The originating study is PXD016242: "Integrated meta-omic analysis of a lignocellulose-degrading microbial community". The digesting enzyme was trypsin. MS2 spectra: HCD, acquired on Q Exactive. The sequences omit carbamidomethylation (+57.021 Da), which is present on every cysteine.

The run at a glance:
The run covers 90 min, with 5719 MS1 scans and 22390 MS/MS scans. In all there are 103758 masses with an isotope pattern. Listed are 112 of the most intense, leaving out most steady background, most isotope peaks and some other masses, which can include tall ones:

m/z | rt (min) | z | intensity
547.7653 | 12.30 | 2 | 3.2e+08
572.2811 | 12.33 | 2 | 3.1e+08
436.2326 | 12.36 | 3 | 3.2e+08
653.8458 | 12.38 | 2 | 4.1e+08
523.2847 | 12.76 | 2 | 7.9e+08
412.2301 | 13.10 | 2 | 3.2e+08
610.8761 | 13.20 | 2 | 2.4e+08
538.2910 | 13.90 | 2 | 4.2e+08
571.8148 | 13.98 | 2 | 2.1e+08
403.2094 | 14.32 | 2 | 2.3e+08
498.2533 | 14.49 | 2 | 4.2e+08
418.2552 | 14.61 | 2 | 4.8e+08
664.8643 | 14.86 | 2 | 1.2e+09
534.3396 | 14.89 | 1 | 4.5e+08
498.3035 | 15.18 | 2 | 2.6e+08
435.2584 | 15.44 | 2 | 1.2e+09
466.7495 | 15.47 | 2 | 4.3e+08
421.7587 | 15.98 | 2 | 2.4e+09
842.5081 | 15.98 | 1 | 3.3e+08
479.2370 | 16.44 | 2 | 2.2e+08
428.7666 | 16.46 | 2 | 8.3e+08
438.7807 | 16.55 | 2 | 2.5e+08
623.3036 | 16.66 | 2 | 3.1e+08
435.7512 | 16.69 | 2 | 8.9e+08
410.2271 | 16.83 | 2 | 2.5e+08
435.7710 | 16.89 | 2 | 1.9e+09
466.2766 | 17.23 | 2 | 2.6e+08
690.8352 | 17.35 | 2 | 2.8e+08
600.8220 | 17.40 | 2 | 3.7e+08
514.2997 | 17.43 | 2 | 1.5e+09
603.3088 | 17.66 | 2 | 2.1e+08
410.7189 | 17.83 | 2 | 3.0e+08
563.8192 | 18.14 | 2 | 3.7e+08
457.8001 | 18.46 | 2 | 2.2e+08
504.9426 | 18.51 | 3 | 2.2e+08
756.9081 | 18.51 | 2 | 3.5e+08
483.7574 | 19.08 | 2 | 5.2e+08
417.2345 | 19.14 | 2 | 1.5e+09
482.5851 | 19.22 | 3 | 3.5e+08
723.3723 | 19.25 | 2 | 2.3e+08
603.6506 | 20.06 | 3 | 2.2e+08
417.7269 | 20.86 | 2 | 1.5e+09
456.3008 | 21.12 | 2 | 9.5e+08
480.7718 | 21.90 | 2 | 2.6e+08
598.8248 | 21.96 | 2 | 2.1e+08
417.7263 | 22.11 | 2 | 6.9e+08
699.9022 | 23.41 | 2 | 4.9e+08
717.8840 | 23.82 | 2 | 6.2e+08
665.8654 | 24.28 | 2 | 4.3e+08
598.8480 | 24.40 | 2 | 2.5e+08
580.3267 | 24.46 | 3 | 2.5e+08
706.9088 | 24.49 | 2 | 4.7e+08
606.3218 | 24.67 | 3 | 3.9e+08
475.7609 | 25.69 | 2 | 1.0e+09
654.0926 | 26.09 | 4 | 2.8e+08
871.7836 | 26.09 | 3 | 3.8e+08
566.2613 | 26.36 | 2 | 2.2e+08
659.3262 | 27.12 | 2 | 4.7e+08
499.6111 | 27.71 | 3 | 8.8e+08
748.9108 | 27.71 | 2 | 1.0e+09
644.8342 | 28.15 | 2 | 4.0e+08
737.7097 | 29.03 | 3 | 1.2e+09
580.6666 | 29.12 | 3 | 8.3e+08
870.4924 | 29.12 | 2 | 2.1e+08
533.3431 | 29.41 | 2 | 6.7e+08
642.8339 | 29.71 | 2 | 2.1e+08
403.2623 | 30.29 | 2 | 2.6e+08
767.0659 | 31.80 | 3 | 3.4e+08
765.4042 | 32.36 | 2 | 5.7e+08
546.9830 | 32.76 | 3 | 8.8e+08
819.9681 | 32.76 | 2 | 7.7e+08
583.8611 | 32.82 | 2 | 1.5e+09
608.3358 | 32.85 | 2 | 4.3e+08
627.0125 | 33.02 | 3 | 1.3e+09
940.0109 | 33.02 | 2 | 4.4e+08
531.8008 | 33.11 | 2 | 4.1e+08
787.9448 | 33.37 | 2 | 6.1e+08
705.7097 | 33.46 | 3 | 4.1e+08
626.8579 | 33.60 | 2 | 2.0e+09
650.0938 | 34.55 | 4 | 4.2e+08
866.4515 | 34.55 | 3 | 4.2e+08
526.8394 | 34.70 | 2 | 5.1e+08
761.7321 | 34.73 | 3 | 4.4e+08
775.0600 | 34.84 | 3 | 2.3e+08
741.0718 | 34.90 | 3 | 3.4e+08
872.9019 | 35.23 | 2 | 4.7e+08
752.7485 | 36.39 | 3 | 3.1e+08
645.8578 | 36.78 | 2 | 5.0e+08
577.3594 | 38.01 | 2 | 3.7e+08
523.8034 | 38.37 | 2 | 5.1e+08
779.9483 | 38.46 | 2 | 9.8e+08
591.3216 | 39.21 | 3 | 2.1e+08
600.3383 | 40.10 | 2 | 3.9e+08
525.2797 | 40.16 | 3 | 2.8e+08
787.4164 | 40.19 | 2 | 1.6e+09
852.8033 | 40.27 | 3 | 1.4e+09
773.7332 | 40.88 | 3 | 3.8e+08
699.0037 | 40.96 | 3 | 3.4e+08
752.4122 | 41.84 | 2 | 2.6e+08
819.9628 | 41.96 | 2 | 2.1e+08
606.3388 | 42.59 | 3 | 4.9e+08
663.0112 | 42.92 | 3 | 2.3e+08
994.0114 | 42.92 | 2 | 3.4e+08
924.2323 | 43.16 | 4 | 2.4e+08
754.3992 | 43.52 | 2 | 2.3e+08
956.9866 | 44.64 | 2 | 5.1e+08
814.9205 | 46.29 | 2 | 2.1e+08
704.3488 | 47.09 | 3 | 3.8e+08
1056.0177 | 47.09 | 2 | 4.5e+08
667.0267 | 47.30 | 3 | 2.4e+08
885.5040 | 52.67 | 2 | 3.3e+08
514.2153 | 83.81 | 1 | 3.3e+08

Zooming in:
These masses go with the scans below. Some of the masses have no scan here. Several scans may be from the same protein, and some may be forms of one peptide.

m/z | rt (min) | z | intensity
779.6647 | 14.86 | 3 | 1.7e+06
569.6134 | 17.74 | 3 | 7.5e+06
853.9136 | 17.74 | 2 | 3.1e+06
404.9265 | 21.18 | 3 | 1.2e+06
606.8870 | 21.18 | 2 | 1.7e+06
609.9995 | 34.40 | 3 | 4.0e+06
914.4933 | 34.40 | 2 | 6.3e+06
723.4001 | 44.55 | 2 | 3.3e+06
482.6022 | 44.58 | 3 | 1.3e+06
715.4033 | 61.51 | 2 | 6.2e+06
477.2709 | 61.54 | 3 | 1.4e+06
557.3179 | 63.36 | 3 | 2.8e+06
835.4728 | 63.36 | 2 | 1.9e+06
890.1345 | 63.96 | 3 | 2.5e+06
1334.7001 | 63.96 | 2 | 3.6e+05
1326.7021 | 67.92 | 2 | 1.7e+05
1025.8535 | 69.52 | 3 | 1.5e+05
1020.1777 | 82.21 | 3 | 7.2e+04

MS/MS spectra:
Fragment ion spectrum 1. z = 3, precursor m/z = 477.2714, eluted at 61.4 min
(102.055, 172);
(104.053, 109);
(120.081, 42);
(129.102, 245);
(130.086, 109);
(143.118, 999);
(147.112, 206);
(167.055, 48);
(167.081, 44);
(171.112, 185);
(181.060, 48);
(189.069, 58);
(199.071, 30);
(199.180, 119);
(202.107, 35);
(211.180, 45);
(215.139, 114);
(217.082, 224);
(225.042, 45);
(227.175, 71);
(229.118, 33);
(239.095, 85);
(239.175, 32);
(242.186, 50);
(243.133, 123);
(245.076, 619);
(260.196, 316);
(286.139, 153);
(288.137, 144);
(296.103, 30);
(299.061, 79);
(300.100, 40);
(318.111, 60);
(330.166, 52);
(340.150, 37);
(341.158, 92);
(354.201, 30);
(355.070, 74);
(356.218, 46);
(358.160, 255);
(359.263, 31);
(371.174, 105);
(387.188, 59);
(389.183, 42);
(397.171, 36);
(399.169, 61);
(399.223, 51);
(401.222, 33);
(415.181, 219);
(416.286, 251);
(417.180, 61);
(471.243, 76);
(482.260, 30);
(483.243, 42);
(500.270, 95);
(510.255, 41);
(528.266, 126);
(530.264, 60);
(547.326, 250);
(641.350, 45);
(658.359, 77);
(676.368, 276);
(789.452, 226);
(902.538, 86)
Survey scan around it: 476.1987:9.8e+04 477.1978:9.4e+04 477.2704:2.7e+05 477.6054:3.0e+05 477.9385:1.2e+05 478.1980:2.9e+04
Ranked matches:
1. GIDEILLEMGVLK | high, 99%
Peaks accounted for:
- 102.055: Imm-E
- 104.053: Imm-M
- 129.102: y1-H2O
- 130.086: y1-NH3
- 143.118: a2
- 147.112: y1
- 171.112: b2
- 189.069: internal-MG
- 199.180: internal-IL-CO
- 215.139: internal-EI-CO
- 217.082: internal-DE-CO
- 227.175: internal-IL
- 229.118: internal-ID
- 242.186: y2-H2O
- 243.133: internal-EI
- 245.076: internal-DE
- 260.196: y2
- 286.139: b3
- 288.137: internal-MGV
- 300.100: internal-EMG-H2O
- 318.111: internal-EMG
- 340.150: internal-IDE-H2O
- 356.218: internal-EIL
- 358.160: internal-IDE
- 359.263: y3
- 387.188: a4
- 397.171: b4-H2O
- 401.222: internal-MGVL
- 415.181: b4
- 416.286: y4
- 417.180: internal-EMGV
- 471.243: internal-IDEI
- 500.270: a5
- 510.255: b5-H2O
- 528.266: b5
- 547.326: y5
- 641.350: b6
- 658.359: y6-H2O
- 676.368: y6
- 789.452: y7
- 902.538: y8

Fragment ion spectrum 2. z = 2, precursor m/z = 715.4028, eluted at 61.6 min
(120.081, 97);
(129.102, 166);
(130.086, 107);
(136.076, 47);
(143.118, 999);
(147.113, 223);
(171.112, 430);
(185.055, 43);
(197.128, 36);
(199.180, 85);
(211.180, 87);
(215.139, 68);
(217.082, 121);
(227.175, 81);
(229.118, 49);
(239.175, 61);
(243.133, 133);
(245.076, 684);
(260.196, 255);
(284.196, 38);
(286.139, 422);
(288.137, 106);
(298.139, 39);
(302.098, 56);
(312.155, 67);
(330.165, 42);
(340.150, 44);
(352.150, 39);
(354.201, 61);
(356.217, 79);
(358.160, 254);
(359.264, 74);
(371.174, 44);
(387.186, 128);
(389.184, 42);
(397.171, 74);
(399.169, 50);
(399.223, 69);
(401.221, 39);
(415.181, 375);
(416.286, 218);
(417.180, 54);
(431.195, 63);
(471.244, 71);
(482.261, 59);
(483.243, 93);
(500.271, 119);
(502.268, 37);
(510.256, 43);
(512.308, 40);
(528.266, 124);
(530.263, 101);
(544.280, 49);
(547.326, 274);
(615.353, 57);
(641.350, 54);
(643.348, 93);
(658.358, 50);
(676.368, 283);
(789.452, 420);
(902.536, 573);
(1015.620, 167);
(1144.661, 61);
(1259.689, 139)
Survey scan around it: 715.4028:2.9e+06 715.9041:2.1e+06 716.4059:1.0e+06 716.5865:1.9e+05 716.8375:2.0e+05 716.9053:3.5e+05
The same neutral mass as scan 1, at another charge and at about the same time. Recurring here: scan 1's y1, y2, y3, y4, y5, y6, y7 and y8.
Ranked matches:
1. GIDEILLEMGVLK | high, 99%
Peaks accounted for:
- 129.102: y1-H2O
- 130.086: y1-NH3
- 143.118: a2
- 147.113: y1
- 171.112: b2
- 199.180: internal-IL-CO
- 215.139: internal-EI-CO
- 217.082: internal-DE-CO
- 227.175: internal-IL
- 229.118: internal-ID
- 243.133: internal-EI
- 245.076: internal-DE
- 260.196: y2
- 286.139: b3
- 288.137: internal-MGV
- 340.150: internal-IDE-H2O
- 356.217: internal-EIL
- 358.160: internal-IDE
- 359.264: y3
- 387.186: a4
- 397.171: b4-H2O
- 401.221: internal-MGVL
- 415.181: b4
- 416.286: y4
- 417.180: internal-EMGV
- 431.195: internal-LEMG
- 471.244: internal-IDEI
- 500.271: a5
- 510.256: b5-H2O
- 528.266: b5
- 547.326: y5
- 641.350: b6
- 658.358: y6-H2O
- 676.368: y6
- 789.452: y7
- 902.536: y8
- 1015.620: y9
- 1144.661: y10
- 1259.689: y11

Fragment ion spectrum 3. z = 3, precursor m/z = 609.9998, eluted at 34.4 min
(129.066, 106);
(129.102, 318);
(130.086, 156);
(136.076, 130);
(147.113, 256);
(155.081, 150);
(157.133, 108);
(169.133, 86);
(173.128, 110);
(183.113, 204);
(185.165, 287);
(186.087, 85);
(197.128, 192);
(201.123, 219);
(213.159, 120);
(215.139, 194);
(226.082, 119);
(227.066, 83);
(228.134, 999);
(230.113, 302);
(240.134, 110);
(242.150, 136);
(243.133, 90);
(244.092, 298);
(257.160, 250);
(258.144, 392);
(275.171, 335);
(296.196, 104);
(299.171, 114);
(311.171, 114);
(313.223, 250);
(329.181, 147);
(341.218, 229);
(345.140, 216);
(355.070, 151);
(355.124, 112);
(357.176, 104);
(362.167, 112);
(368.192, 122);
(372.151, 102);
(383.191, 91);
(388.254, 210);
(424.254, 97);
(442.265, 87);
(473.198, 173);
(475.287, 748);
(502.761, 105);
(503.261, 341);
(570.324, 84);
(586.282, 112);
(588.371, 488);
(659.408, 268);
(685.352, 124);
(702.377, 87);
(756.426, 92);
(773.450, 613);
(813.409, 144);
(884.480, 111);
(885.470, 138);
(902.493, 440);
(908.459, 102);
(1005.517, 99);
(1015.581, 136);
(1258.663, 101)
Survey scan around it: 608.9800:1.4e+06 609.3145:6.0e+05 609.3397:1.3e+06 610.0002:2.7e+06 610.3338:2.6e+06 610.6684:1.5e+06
Ranked matches:
1. AGVITQDQLENALSIQK | high, 99%
Peaks accounted for:
- 129.066: b2
- 129.102: y1-H2O
- 130.086: y1-NH3
- 147.113: y1
- 173.128: internal-LS-CO
- 183.113: internal-LS-H2O
- 185.165: internal-VI-CO
- 186.087: internal-NA
- 197.128: internal-IT-H2O
- 201.123: internal-LS
- 213.159: internal-VI
- 215.139: internal-IT
- 228.134: b3
- 230.113: internal-TQ
- 242.150: internal-QL
- 243.133: internal-LE
- 244.092: internal-QD
- 257.160: y2-H2O
- 258.144: y2-NH3
- 275.171: y2
- 299.171: internal-NAL
- 311.171: internal-SIQ-H2O
- 313.223: a4
- 329.181: internal-SIQ
- 341.218: b4
- 345.140: internal-TQD
- 357.176: internal-DQL
- 372.151: internal-QDQ
- 388.254: y3
- 424.254: b5-H2O
- 442.265: b5
- 473.198: internal-TQDQ
- 475.287: y4
- 570.324: b6
- 588.371: y5
- 659.408: y6
- 685.352: b7
- 756.426: y7-NH3
- 773.450: y7
- 813.409: b8
- 884.480: y8-H2O
- 885.470: y8-NH3
- 902.493: y8
- 1015.581: y9
- 1258.663: y11

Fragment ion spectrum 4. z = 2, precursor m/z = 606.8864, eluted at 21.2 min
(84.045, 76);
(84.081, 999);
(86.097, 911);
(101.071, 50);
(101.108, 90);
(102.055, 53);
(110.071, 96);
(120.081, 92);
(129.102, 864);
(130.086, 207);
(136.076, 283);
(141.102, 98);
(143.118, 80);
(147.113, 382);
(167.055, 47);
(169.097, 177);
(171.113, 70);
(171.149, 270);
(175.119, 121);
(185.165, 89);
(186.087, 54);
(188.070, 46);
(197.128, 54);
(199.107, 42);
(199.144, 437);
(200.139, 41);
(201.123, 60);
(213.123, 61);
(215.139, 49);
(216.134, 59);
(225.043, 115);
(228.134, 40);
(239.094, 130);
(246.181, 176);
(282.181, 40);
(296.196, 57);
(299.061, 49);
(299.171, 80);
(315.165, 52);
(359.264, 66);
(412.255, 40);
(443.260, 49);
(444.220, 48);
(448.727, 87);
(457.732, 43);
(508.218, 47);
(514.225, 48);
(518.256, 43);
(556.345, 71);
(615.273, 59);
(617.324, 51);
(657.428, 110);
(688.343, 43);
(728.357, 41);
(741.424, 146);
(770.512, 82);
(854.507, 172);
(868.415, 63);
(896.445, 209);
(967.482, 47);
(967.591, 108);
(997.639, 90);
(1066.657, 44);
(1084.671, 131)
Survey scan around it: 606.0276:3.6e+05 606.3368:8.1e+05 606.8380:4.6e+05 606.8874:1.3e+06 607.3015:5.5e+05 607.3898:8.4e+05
Ranked matches:
1. KSGGLIGQILVK | high, 99%
Peaks accounted for:
- 84.045: Imm-Q-NH3
- 84.081: Imm-K-NH3
- 86.097: Imm-L/I
- 101.071: Imm-Q
- 101.108: a1
- 129.102: y1-H2O
- 130.086: y1-NH3
- 147.113: y1
- 199.107: b2-NH3
- 216.134: b2
- 228.134: internal-GGL
- 246.181: y2
- 299.171: internal-IGQ
- 315.165: internal-SGGL
- 359.264: y3
- 412.255: internal-LIGQ
- 443.260: b5
- 556.345: b6
- 657.428: y6
- 741.424: b8
- 770.512: y7
- 854.507: b9
- 967.591: b10
- 997.639: y10
- 1066.657: b11
- 1084.671: y11

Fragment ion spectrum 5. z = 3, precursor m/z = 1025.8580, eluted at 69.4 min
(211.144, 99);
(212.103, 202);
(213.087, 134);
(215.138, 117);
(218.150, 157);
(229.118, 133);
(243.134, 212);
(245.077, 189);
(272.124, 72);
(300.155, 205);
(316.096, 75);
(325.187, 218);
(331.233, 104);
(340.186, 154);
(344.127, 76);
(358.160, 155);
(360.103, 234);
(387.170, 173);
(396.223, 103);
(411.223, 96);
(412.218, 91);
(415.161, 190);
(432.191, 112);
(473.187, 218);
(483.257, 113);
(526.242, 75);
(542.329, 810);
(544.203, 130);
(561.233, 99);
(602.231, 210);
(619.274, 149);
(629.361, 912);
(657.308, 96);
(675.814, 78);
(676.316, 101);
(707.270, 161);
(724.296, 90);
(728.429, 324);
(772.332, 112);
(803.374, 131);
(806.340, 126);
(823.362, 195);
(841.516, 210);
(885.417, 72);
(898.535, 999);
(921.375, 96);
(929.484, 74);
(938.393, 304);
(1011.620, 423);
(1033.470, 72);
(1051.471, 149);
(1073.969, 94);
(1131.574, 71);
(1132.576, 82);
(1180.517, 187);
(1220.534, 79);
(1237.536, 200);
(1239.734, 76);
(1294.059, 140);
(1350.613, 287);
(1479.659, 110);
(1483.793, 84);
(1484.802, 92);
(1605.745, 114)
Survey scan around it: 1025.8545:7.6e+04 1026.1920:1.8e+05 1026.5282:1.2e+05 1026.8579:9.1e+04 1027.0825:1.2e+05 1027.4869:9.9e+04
Ranked matches:
1. QM[Oxidation]GVEYVDIEGIEIDEDIIGLVSPNLAK | high, 99%
Peaks accounted for:
- 212.103: b2-CH4SO
- 215.138: internal-IE-CO
- 218.150: y2
- 229.118: internal-VE
- 243.134: internal-IE
- 245.077: internal-DE
- 300.155: internal-IEG
- 316.096: b3-NH3
- 325.187: internal-PNL
- 331.233: y3
- 358.160: internal-DIE
- 360.103: internal-DED
- 396.223: internal-PNLA
- 412.218: internal-SPNL
- 415.161: b4-NH3
- 432.191: b4
- 473.187: internal-IDED
- 542.329: y5
- 544.203: b5-NH3
- 561.233: b5
- 629.361: y6
- 707.270: b6-NH3
- 724.296: b6
- 728.429: y7
- 806.340: b7-NH3
- 823.362: b7
- 841.516: y8
- 898.535: y9
- 921.375: b8-NH3
- 938.393: b8
- 1011.620: y10
- 1033.470: b9-H2O
- 1051.471: b9
- 1180.517: b10
- 1237.536: b11
- 1239.734: y12
- 1350.613: b12
- 1479.659: b13
- 1483.793: y14
- 1484.802: y14+i

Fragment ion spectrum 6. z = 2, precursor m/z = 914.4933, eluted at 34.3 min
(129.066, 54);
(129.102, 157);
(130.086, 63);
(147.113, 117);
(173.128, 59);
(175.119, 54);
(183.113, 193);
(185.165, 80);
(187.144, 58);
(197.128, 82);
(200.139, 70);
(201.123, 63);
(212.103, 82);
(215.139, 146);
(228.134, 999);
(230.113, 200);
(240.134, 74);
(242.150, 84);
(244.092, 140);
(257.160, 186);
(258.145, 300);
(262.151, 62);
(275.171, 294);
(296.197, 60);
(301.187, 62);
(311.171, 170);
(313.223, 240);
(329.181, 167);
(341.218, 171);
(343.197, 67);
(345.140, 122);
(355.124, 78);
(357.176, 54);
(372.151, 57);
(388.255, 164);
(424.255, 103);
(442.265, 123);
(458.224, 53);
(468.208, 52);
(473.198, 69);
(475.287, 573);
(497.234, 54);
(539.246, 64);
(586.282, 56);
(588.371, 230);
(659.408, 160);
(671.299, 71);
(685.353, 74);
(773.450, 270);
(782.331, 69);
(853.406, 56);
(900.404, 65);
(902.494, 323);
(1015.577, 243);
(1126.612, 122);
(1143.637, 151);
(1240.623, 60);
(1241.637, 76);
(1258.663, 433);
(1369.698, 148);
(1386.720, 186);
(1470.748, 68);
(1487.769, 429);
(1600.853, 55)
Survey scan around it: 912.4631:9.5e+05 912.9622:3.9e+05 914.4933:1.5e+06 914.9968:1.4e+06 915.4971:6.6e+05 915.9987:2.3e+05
The same neutral mass as scan 3, at another charge and at about the same time. The peaks in common include that scan's y3, y4, y5, y6, y7, y8, y9 and y11.
Ranked matches:
1. AGVITQDQLENALSIQK | high, 99%
Peaks accounted for:
- 129.066: b2
- 129.102: y1-H2O
- 130.086: y1-NH3
- 147.113: y1
- 173.128: internal-LS-CO
- 183.113: internal-LS-H2O
- 187.144: internal-IT-CO
- 197.128: internal-IT-H2O
- 200.139: a3
- 201.123: internal-LS
- 212.103: internal-TQ-H2O
- 215.139: internal-IT
- 228.134: b3
- 230.113: internal-TQ
- 242.150: internal-QL
- 244.092: internal-QD
- 257.160: y2-H2O
- 258.145: y2-NH3
- 275.171: y2
- 311.171: internal-SIQ-H2O
- 313.223: a4
- 329.181: internal-SIQ
- 341.218: b4
- 343.197: internal-ITQ
- 345.140: internal-TQD
- 357.176: internal-DQL
- 372.151: internal-QDQ
- 388.255: y3
- 424.255: b5-H2O
- 442.265: b5
- 458.224: internal-ITQD
- 473.198: internal-TQDQ
- 475.287: y4
- 588.371: y5
- 659.408: y6
- 685.353: b7
- 773.450: y7
- 902.494: y8
- 1015.577: y9
- 1126.612: y10-NH3
- 1143.637: y10
- 1240.623: b12
- 1241.637: y11-NH3
- 1258.663: y11
- 1369.698: y12-NH3
- 1386.720: y12
- 1470.748: y13-NH3
- 1487.769: y13
- 1600.853: y14

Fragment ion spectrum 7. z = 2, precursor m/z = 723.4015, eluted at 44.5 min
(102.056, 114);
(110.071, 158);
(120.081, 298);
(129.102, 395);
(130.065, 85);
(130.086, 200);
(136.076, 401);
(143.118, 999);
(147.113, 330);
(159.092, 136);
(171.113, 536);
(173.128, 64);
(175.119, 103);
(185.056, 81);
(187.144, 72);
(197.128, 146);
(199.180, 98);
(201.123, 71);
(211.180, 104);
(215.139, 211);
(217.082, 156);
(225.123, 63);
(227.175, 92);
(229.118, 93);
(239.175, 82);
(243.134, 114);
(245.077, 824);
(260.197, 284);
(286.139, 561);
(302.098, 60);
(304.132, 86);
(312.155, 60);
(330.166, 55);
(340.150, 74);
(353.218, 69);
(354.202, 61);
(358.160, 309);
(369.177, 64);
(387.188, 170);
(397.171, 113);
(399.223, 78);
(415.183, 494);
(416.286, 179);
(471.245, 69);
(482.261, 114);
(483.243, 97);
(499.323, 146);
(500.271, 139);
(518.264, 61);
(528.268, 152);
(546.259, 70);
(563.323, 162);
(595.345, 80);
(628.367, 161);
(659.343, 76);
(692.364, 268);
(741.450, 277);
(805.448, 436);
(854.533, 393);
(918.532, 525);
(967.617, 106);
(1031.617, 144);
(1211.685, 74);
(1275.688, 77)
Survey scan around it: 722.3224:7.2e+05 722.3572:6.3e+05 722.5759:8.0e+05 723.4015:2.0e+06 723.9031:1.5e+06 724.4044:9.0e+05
Against scan 1, the neutral mass is about 16.00 Da heavier. Recurring here: scan 1's b2, b3, b4, b5, y1, y2 and y4. Moved by the same mass: that scan's y5 to 563.323, y6 to 692.364, y7 to 805.448, y8 to 918.532.
Ranked matches:
1. GIDEILLEM[Oxidation]GVLK | high, 99%
Peaks accounted for:
- 102.056: Imm-E
- 129.102: y1-H2O
- 130.086: y1-NH3
- 143.118: a2
- 147.113: y1
- 171.113: b2
- 199.180: internal-IL-CO
- 201.123: internal-ID-CO
- 215.139: internal-EI-CO
- 217.082: internal-DE-CO
- 225.123: internal-EI-H2O
- 227.175: internal-IL
- 229.118: internal-ID
- 243.134: internal-EI
- 245.077: internal-DE
- 260.197: y2
- 286.139: b3
- 304.132: internal-M[Oxidation]GV
- 340.150: internal-IDE-H2O
- 358.160: internal-IDE
- 387.188: a4
- 397.171: b4-H2O
- 415.183: b4
- 416.286: y4
- 471.245: internal-IDEI
- 499.323: y5-CH4SO
- 500.271: a5
- 528.268: b5
- 563.323: y5
- 628.367: y6-CH4SO
- 692.364: y6
- 741.450: y7-CH4SO
- 805.448: y7
- 854.533: y8-CH4SO
- 918.532: y8
- 967.617: y9-CH4SO
- 1031.617: y9
- 1211.685: y11-CH4SO
- 1275.688: y11

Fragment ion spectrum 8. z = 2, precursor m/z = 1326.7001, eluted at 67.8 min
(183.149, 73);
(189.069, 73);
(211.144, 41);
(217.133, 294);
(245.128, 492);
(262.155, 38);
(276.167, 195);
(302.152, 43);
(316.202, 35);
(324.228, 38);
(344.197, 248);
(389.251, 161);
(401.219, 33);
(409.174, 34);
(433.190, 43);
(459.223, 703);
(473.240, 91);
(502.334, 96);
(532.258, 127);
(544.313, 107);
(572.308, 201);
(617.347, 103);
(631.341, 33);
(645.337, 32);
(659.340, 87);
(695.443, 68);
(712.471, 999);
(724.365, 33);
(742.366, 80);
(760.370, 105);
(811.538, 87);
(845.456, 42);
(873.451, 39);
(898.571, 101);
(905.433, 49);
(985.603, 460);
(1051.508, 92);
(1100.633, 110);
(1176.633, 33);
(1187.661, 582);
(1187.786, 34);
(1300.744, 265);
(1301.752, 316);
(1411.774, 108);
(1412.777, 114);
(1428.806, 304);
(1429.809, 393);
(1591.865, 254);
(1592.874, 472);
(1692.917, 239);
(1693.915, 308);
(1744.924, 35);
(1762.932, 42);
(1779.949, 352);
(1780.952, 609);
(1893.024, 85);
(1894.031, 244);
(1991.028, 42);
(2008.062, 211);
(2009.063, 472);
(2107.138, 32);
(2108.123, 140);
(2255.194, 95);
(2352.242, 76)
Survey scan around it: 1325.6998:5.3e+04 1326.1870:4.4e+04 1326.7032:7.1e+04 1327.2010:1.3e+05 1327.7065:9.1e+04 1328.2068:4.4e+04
Ranked matches:
1. MGIPFVDLSTYQISDSSVPLLITR | high, 99%
Peaks accounted for:
- 183.149: internal-IP-CO
- 189.069: b2
- 211.144: internal-IP
- 217.133: internal-PF-CO
- 245.128: internal-PF
- 276.167: y2
- 302.152: b3
- 324.228: internal-PLL
- 344.197: internal-PFV
- 389.251: y3
- 459.223: internal-PFVD
- 502.334: y4
- 572.308: internal-PFVDL
- 617.347: a6
- 645.337: b6
- 659.340: internal-PFVDLS
- 695.443: y6-NH3
- 712.471: y6
- 760.370: b7
- 811.538: y7
- 845.456: a8
- 873.451: b8
- 898.571: y8
- 985.603: y9
- 1100.633: y10
- 1187.661: y11
- 1300.744: y12
- 1301.752: y12+i
- 1411.774: y13-NH3
- 1412.777: y13-NH3+i
- 1428.806: y13
- 1429.809: y13+i
- 1591.865: y14
- 1592.874: y14+i
- 1692.917: y15
- 1693.915: y15+i
- 1762.932: y16-NH3
- 1779.949: y16
- 1780.952: y16+i
- 1893.024: y17
- 1991.028: y18-NH3
- 2008.062: y18
- 2009.063: y18+i
- 2107.138: y19

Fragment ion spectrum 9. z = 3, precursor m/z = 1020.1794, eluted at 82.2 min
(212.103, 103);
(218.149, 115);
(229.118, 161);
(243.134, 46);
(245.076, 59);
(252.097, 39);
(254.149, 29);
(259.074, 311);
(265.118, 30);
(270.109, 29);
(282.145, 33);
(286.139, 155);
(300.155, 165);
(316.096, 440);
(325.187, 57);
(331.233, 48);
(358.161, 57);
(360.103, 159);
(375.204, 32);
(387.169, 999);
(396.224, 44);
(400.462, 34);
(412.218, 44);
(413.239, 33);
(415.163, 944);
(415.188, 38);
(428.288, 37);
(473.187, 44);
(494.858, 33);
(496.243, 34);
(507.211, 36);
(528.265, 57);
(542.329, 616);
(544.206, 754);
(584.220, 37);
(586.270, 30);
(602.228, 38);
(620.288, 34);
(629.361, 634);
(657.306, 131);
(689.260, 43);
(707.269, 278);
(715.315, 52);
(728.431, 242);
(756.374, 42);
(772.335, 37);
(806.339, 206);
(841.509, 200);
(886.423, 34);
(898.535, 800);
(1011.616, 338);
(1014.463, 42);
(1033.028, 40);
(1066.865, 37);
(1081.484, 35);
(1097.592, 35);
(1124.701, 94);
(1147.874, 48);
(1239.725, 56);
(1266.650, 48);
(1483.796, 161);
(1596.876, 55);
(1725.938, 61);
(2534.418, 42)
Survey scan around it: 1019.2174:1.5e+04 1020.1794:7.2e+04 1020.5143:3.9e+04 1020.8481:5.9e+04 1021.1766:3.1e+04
Against scan 5, this peptide measures about 17.04 Da lighter. Shared peaks include that scan's y5, y6, y7, y8, y9, y10, y12 and y14. Shifted by that mass: that scan's b4 to 415.163, b5 to 544.206, b6 to 707.269, b7 to 806.339.
Ranked matches:
1. [Gln->pyro-Glu]-QM[Oxidation]GVEYVDIEGIEIDEDIIGLVSPNLAK | high, 99%
Peaks accounted for:
- 212.103: internal-PN
- 218.149: y2
- 229.118: internal-VE
- 243.134: internal-IE
- 245.076: internal-DE
- 252.097: b3-CH4SO
- 259.074: b2
- 282.145: internal-IEG-H2O
- 286.139: internal-GVE
- 300.155: internal-IEG
- 316.096: b3
- 325.187: internal-PNL
- 331.233: y3
- 358.161: internal-DIE
- 360.103: internal-DED
- 387.169: a4
- 396.224: internal-PNLA
- 412.218: internal-SPNL
- 413.239: internal-IEGI
- 415.163: b4
- 473.187: internal-IDED
- 507.211: internal-EYVD
- 542.329: y5
- 544.206: b5
- 629.361: y6
- 689.260: b6-H2O
- 707.269: b6
- 728.431: y7
- 806.339: b7
- 841.509: y8
- 898.535: y9
- 1011.616: y10
- 1124.701: y11
- 1239.725: y12
- 1483.796: y14
- 1596.876: y15
- 1725.938: y16

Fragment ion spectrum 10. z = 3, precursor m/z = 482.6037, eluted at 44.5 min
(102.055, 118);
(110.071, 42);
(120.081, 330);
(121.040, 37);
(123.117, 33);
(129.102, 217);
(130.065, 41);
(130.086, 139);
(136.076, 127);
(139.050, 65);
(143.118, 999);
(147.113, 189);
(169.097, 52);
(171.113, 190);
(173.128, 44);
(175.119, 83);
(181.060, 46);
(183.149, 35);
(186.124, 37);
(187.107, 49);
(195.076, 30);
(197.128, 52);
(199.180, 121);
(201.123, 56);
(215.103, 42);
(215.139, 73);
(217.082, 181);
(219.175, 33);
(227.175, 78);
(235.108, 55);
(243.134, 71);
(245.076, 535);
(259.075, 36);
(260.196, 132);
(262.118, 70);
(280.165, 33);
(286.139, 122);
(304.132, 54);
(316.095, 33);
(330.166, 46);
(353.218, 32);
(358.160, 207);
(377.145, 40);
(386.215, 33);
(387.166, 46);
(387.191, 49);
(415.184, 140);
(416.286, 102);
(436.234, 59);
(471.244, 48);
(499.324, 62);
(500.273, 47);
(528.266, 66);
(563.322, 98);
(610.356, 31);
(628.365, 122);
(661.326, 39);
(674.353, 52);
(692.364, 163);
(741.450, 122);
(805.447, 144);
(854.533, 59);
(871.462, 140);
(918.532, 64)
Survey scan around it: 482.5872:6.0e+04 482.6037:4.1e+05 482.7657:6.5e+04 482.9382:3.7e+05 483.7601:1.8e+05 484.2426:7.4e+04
The same neutral mass as scan 7, in a different charge state and at about the same time. The peaks in common include scan 7's b5, y1, y2, y4, y5, y6, y7 and y8.
Ranked matches:
1. GIDEILLEM[Oxidation]GVLK | high, 99%
Peaks accounted for:
- 102.055: Imm-E
- 129.102: y1-H2O
- 130.086: y1-NH3
- 143.118: a2
- 147.113: y1
- 171.113: b2
- 260.196: y2
- 286.139: b3
- 304.132: internal-M[Oxidation]GV
- 358.160: internal-IDE
- 415.184: b4
- 416.286: y4
- 471.244: internal-IDEI
- 499.324: y5-CH4SO
- 500.273: a5
- 528.266: b5
- 563.322: y5
- 628.365: y6-CH4SO
- 674.353: y6-H2O
- 692.364: y6
- 741.450: y7-CH4SO
- 805.447: y7
- 854.533: y8-CH4SO
- 918.532: y8

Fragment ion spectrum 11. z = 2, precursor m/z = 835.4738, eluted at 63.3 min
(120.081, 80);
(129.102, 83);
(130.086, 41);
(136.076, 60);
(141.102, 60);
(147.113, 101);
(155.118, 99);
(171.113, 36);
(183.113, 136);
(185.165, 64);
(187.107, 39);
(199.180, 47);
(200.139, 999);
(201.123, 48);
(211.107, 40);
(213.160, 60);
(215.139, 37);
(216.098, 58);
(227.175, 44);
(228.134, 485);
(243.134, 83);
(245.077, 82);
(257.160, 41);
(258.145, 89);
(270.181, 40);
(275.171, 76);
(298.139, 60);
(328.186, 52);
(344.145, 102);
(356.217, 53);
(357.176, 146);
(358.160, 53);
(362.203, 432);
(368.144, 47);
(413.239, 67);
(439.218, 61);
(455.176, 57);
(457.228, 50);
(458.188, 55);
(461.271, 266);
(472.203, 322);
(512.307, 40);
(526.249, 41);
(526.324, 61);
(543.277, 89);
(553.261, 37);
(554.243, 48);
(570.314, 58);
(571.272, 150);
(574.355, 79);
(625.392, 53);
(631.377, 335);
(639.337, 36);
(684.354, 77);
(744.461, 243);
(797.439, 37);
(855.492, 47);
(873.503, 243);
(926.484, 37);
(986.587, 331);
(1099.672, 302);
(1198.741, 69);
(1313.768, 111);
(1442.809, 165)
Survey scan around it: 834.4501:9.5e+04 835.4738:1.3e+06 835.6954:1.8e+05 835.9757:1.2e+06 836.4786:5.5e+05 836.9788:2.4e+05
Ranked matches:
1. NIEDVLLELGLVSQK | high, 99%
Peaks accounted for:
- 129.102: y1-H2O
- 130.086: y1-NH3
- 147.113: y1
- 171.113: internal-LG
- 185.165: internal-VL-CO
- 187.107: internal-VS
- 199.180: internal-LL-CO
- 200.139: a2
- 211.107: b2-NH3
- 213.160: internal-VL
- 215.139: internal-IE-CO
- 216.098: internal-SQ
- 227.175: internal-LL
- 228.134: b2
- 243.134: internal-IE
- 245.077: internal-ED
- 257.160: y2-H2O
- 258.145: y2-NH3
- 270.181: internal-GLV
- 275.171: y2
- 328.186: internal-DVL
- 344.145: internal-EDV
- 356.217: internal-LLE
- 357.176: b3
- 358.160: internal-IED
- 362.203: y3
- 413.239: internal-LELG
- 455.176: b4-NH3
- 457.228: internal-IEDV
- 461.271: y4
- 472.203: b4
- 543.277: a5
- 553.261: b5-H2O
- 554.243: b5-NH3
- 571.272: b5
- 574.355: y5
- 631.377: y6
- 684.354: b6
- 744.461: y7
- 797.439: b7
- 855.492: y8-H2O
- 873.503: y8
- 926.484: b8
- 986.587: y9
- 1099.672: y10
- 1198.741: y11
- 1313.768: y12
- 1442.809: y13

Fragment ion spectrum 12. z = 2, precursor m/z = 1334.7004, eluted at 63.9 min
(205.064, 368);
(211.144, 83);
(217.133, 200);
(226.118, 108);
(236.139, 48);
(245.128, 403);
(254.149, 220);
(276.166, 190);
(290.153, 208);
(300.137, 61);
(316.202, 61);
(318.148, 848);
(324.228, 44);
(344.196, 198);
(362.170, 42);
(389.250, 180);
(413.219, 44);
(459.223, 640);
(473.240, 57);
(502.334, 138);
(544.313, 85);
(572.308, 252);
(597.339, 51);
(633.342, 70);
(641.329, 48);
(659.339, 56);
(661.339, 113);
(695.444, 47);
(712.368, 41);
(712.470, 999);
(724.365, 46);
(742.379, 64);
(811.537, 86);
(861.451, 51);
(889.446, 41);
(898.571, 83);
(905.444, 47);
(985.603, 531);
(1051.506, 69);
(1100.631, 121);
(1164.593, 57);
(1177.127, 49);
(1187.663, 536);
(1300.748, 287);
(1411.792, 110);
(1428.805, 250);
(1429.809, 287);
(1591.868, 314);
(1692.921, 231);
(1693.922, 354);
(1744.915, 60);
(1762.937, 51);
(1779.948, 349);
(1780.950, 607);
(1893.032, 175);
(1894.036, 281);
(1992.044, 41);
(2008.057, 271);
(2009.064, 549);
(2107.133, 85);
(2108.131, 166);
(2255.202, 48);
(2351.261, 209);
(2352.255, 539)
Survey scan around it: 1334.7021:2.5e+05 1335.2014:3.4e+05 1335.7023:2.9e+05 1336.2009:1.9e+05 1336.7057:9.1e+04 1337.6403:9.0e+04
Compared with scan 8, the neutral mass is about 16.00 Da heavier. Recurring here: scan 8's y12, y13, y14, y15, y16, y17, y18 and y19. Moved by the same mass: that scan's b2 to 205.064, b3 to 318.148, b6 to 661.339, b8 to 889.446.
Ranked matches:
1. M[Oxidation]GIPFVDLSTYQISDSSVPLLITR | high, 99%
Peaks accounted for:
- 205.064: b2
- 211.144: internal-IP
- 217.133: internal-PF-CO
- 245.128: internal-PF
- 254.149: b3-CH4SO
- 276.166: y2
- 290.153: a3
- 300.137: b3-H2O
- 318.148: b3
- 324.228: internal-PLL
- 344.196: internal-PFV
- 362.170: internal-FVD
- 389.250: y3
- 459.223: internal-PFVD
- 502.334: y4
- 572.308: internal-PFVDL
- 597.339: b6-CH4SO
- 633.342: a6
- 659.339: internal-PFVDLS
- 661.339: b6
- 695.444: y6-NH3
- 712.368: b7-CH4SO
- 712.470: y6
- 811.537: y7
- 861.451: a8
- 889.446: b8
- 898.571: y8
- 985.603: y9
- 1100.631: y10
- 1187.663: y11
- 1300.748: y12
- 1428.805: y13
- 1429.809: y13+i
- 1591.868: y14
- 1692.921: y15
- 1693.922: y15+i
- 1779.948: y16
- 1780.950: y16+i
- 1893.032: y17
- 1894.036: y17+i
- 2008.057: y18
- 2009.064: y18+i
- 2107.133: y19
- 2108.131: y19+i
- 2351.261: y21
- 2352.255: y21+i

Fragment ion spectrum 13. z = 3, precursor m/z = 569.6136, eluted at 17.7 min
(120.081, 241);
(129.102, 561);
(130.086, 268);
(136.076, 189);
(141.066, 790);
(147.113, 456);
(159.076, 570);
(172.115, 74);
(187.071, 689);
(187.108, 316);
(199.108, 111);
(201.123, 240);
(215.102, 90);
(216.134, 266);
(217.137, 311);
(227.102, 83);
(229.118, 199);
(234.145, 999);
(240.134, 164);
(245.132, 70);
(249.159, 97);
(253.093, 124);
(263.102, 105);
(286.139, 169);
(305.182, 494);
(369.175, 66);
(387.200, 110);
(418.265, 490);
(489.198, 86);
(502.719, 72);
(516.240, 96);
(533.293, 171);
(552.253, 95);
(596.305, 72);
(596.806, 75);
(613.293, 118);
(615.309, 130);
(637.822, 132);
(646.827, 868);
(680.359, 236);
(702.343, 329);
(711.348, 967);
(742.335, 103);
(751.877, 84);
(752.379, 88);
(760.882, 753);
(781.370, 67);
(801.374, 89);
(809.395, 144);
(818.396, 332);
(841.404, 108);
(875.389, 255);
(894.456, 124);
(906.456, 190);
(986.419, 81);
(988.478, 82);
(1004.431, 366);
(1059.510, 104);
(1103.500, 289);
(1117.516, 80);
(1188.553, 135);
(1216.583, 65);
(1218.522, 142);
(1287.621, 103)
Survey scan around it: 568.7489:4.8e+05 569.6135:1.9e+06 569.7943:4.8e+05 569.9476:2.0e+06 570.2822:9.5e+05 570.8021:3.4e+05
Ranked matches:
1. ADVETREPEFDLASK | high, 99%
Peaks accounted for:
- 120.081: Imm-F
- 129.102: y1-H2O
- 130.086: y1-NH3
- 147.113: y1
- 159.076: a2
- 187.071: b2
- 187.108: internal-DV-CO
- 199.108: internal-EP-CO
- 201.123: y4-NH3²⁺
- 215.102: internal-DV
- 216.134: y2-H2O
- 227.102: internal-EP
- 229.118: internal-VE
- 234.145: y2
- 263.102: internal-FD
- 286.139: b3
- 305.182: y3
- 387.200: internal-ETR
- 418.265: y4
- 489.198: internal-PEFD
- 516.240: internal-ETRE
- 533.293: y5
- 596.305: y10²⁺
- 596.806: y10²⁺+i
- 637.822: y11-H2O²⁺
- 646.827: y11²⁺
- 680.359: y6
- 702.343: y12-H2O²⁺
- 711.348: y12²⁺
- 751.877: y13-H2O²⁺
- 752.379: y13-H2O²⁺+i
- 760.882: y13²⁺
- 801.374: b7
- 809.395: y7
- 818.396: y14²⁺
- 906.456: y8

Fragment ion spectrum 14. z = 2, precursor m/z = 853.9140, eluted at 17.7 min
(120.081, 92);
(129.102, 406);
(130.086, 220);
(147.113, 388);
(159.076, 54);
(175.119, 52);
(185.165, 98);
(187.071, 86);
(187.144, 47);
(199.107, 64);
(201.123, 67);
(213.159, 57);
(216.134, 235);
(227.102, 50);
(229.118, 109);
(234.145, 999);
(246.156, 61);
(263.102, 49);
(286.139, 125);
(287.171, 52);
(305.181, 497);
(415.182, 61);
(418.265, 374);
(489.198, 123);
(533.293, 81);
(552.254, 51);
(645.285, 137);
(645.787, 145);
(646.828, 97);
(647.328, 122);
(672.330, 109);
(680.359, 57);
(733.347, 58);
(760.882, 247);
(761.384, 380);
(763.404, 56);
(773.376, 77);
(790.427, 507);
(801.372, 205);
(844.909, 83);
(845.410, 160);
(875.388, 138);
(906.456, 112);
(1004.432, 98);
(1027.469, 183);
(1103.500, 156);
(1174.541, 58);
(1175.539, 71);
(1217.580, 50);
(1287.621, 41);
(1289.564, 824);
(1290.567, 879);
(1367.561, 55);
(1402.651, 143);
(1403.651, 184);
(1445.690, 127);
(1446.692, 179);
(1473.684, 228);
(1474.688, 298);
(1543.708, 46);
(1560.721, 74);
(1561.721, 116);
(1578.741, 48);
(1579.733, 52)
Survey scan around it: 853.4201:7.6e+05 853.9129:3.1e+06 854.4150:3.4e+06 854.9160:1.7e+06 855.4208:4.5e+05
The same neutral mass as scan 13, in a different charge state and at about the same time. The peaks in common include that scan's y2, y3, y4, y5, y6, y8, y11²⁺ and y13²⁺.
Ranked matches:
1. ADVETREPEFDLASK | high, 99%
Peaks accounted for:
- 120.081: Imm-F
- 129.102: y1-H2O
- 130.086: y1-NH3
- 147.113: y1
- 159.076: a2
- 187.071: b2
- 199.107: internal-EP-CO
- 201.123: internal-VE-CO
- 216.134: y2-H2O
- 227.102: internal-EP
- 229.118: internal-VE
- 234.145: y2
- 263.102: internal-FD
- 286.139: b3
- 287.171: y3-H2O
- 305.181: y3
- 415.182: b4
- 418.265: y4
- 489.198: internal-PEFD
- 533.293: y5
- 645.285: b11²⁺
- 645.787: b11²⁺+i
- 646.828: y11²⁺
- 647.328: y11²⁺+i
- 672.330: b6
- 680.359: y6
- 760.882: y13²⁺
- 761.384: y13²⁺+i
- 773.376: a7
- 801.372: b7
- 844.909: p-H2O²⁺
- 845.410: p-H2O²⁺+i
- 906.456: y8
- 1027.469: b9
- 1174.541: b10
- 1175.539: b10+i
- 1289.564: b11
- 1290.567: b11+i
- 1402.651: b12
- 1403.651: b12+i
- 1445.690: a13
- 1446.692: a13+i
- 1473.684: b13
- 1474.688: b13+i
- 1560.721: b14
- 1561.721: b14+i

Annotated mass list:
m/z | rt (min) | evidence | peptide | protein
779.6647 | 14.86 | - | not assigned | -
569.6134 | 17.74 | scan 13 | ADVETREPEFDLASK | Type II secretion system protein E (A3DEG0)
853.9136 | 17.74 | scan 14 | ADVETREPEFDLASK | Type II secretion system protein E (A3DEG0)
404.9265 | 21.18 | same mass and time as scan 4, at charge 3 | KSGGLIGQILVK | Type II secretion system protein E (A3DEG0)
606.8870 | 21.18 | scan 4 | KSGGLIGQILVK | Type II secretion system protein E (A3DEG0)
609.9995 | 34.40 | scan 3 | AGVITQDQLENALSIQK | Type II secretion system protein E (A3DEG0)
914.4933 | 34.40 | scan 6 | AGVITQDQLENALSIQK | Type II secretion system protein E (A3DEG0)
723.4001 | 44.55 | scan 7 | GIDEILLEM[Oxidation]GVLK | Type II secretion system protein E (A3DEG0)
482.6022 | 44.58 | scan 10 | GIDEILLEM[Oxidation]GVLK | Type II secretion system protein E (A3DEG0)
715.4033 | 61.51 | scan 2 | GIDEILLEMGVLK | Type II secretion system protein E (A3DEG0)
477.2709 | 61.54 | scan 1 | GIDEILLEMGVLK | Type II secretion system protein E (A3DEG0)
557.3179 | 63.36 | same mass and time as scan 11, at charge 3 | NIEDVLLELGLVSQK | Type II secretion system protein E (A3DEG0)
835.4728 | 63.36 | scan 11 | NIEDVLLELGLVSQK | Type II secretion system protein E (A3DEG0)
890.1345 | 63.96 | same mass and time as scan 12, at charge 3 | M[Oxidation]GIPFVDLSTYQISDSSVPLLITR | Type II secretion system protein E (A3DEG0)
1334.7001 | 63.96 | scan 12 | M[Oxidation]GIPFVDLSTYQISDSSVPLLITR | Type II secretion system protein E (A3DEG0)
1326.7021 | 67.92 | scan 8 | MGIPFVDLSTYQISDSSVPLLITR | Type II secretion system protein E (A3DEG0)
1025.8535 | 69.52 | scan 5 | QM[Oxidation]GVEYVDIEGIEIDEDIIGLVSPNLAK | Type II secretion system protein E (A3DEG0)
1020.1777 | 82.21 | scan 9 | [Gln->pyro-Glu]-QM[Oxidation]GVEYVDIEGIEIDEDIIGLVSPNLAK | Type II secretion system protein E (A3DEG0)

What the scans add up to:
- Scans 1, 2, 3, 4, 5, 6, 7, 8, 9, 10, 11, 12, 13 and 14: 7 peptides of Type II secretion system protein E (Cthe_1107, A3DEG0, Acetivibrio thermocellus). These scans cover residues 8-20, 37-51, 61-84, 186-200, 224-252 and 268-295 of its 787 residues.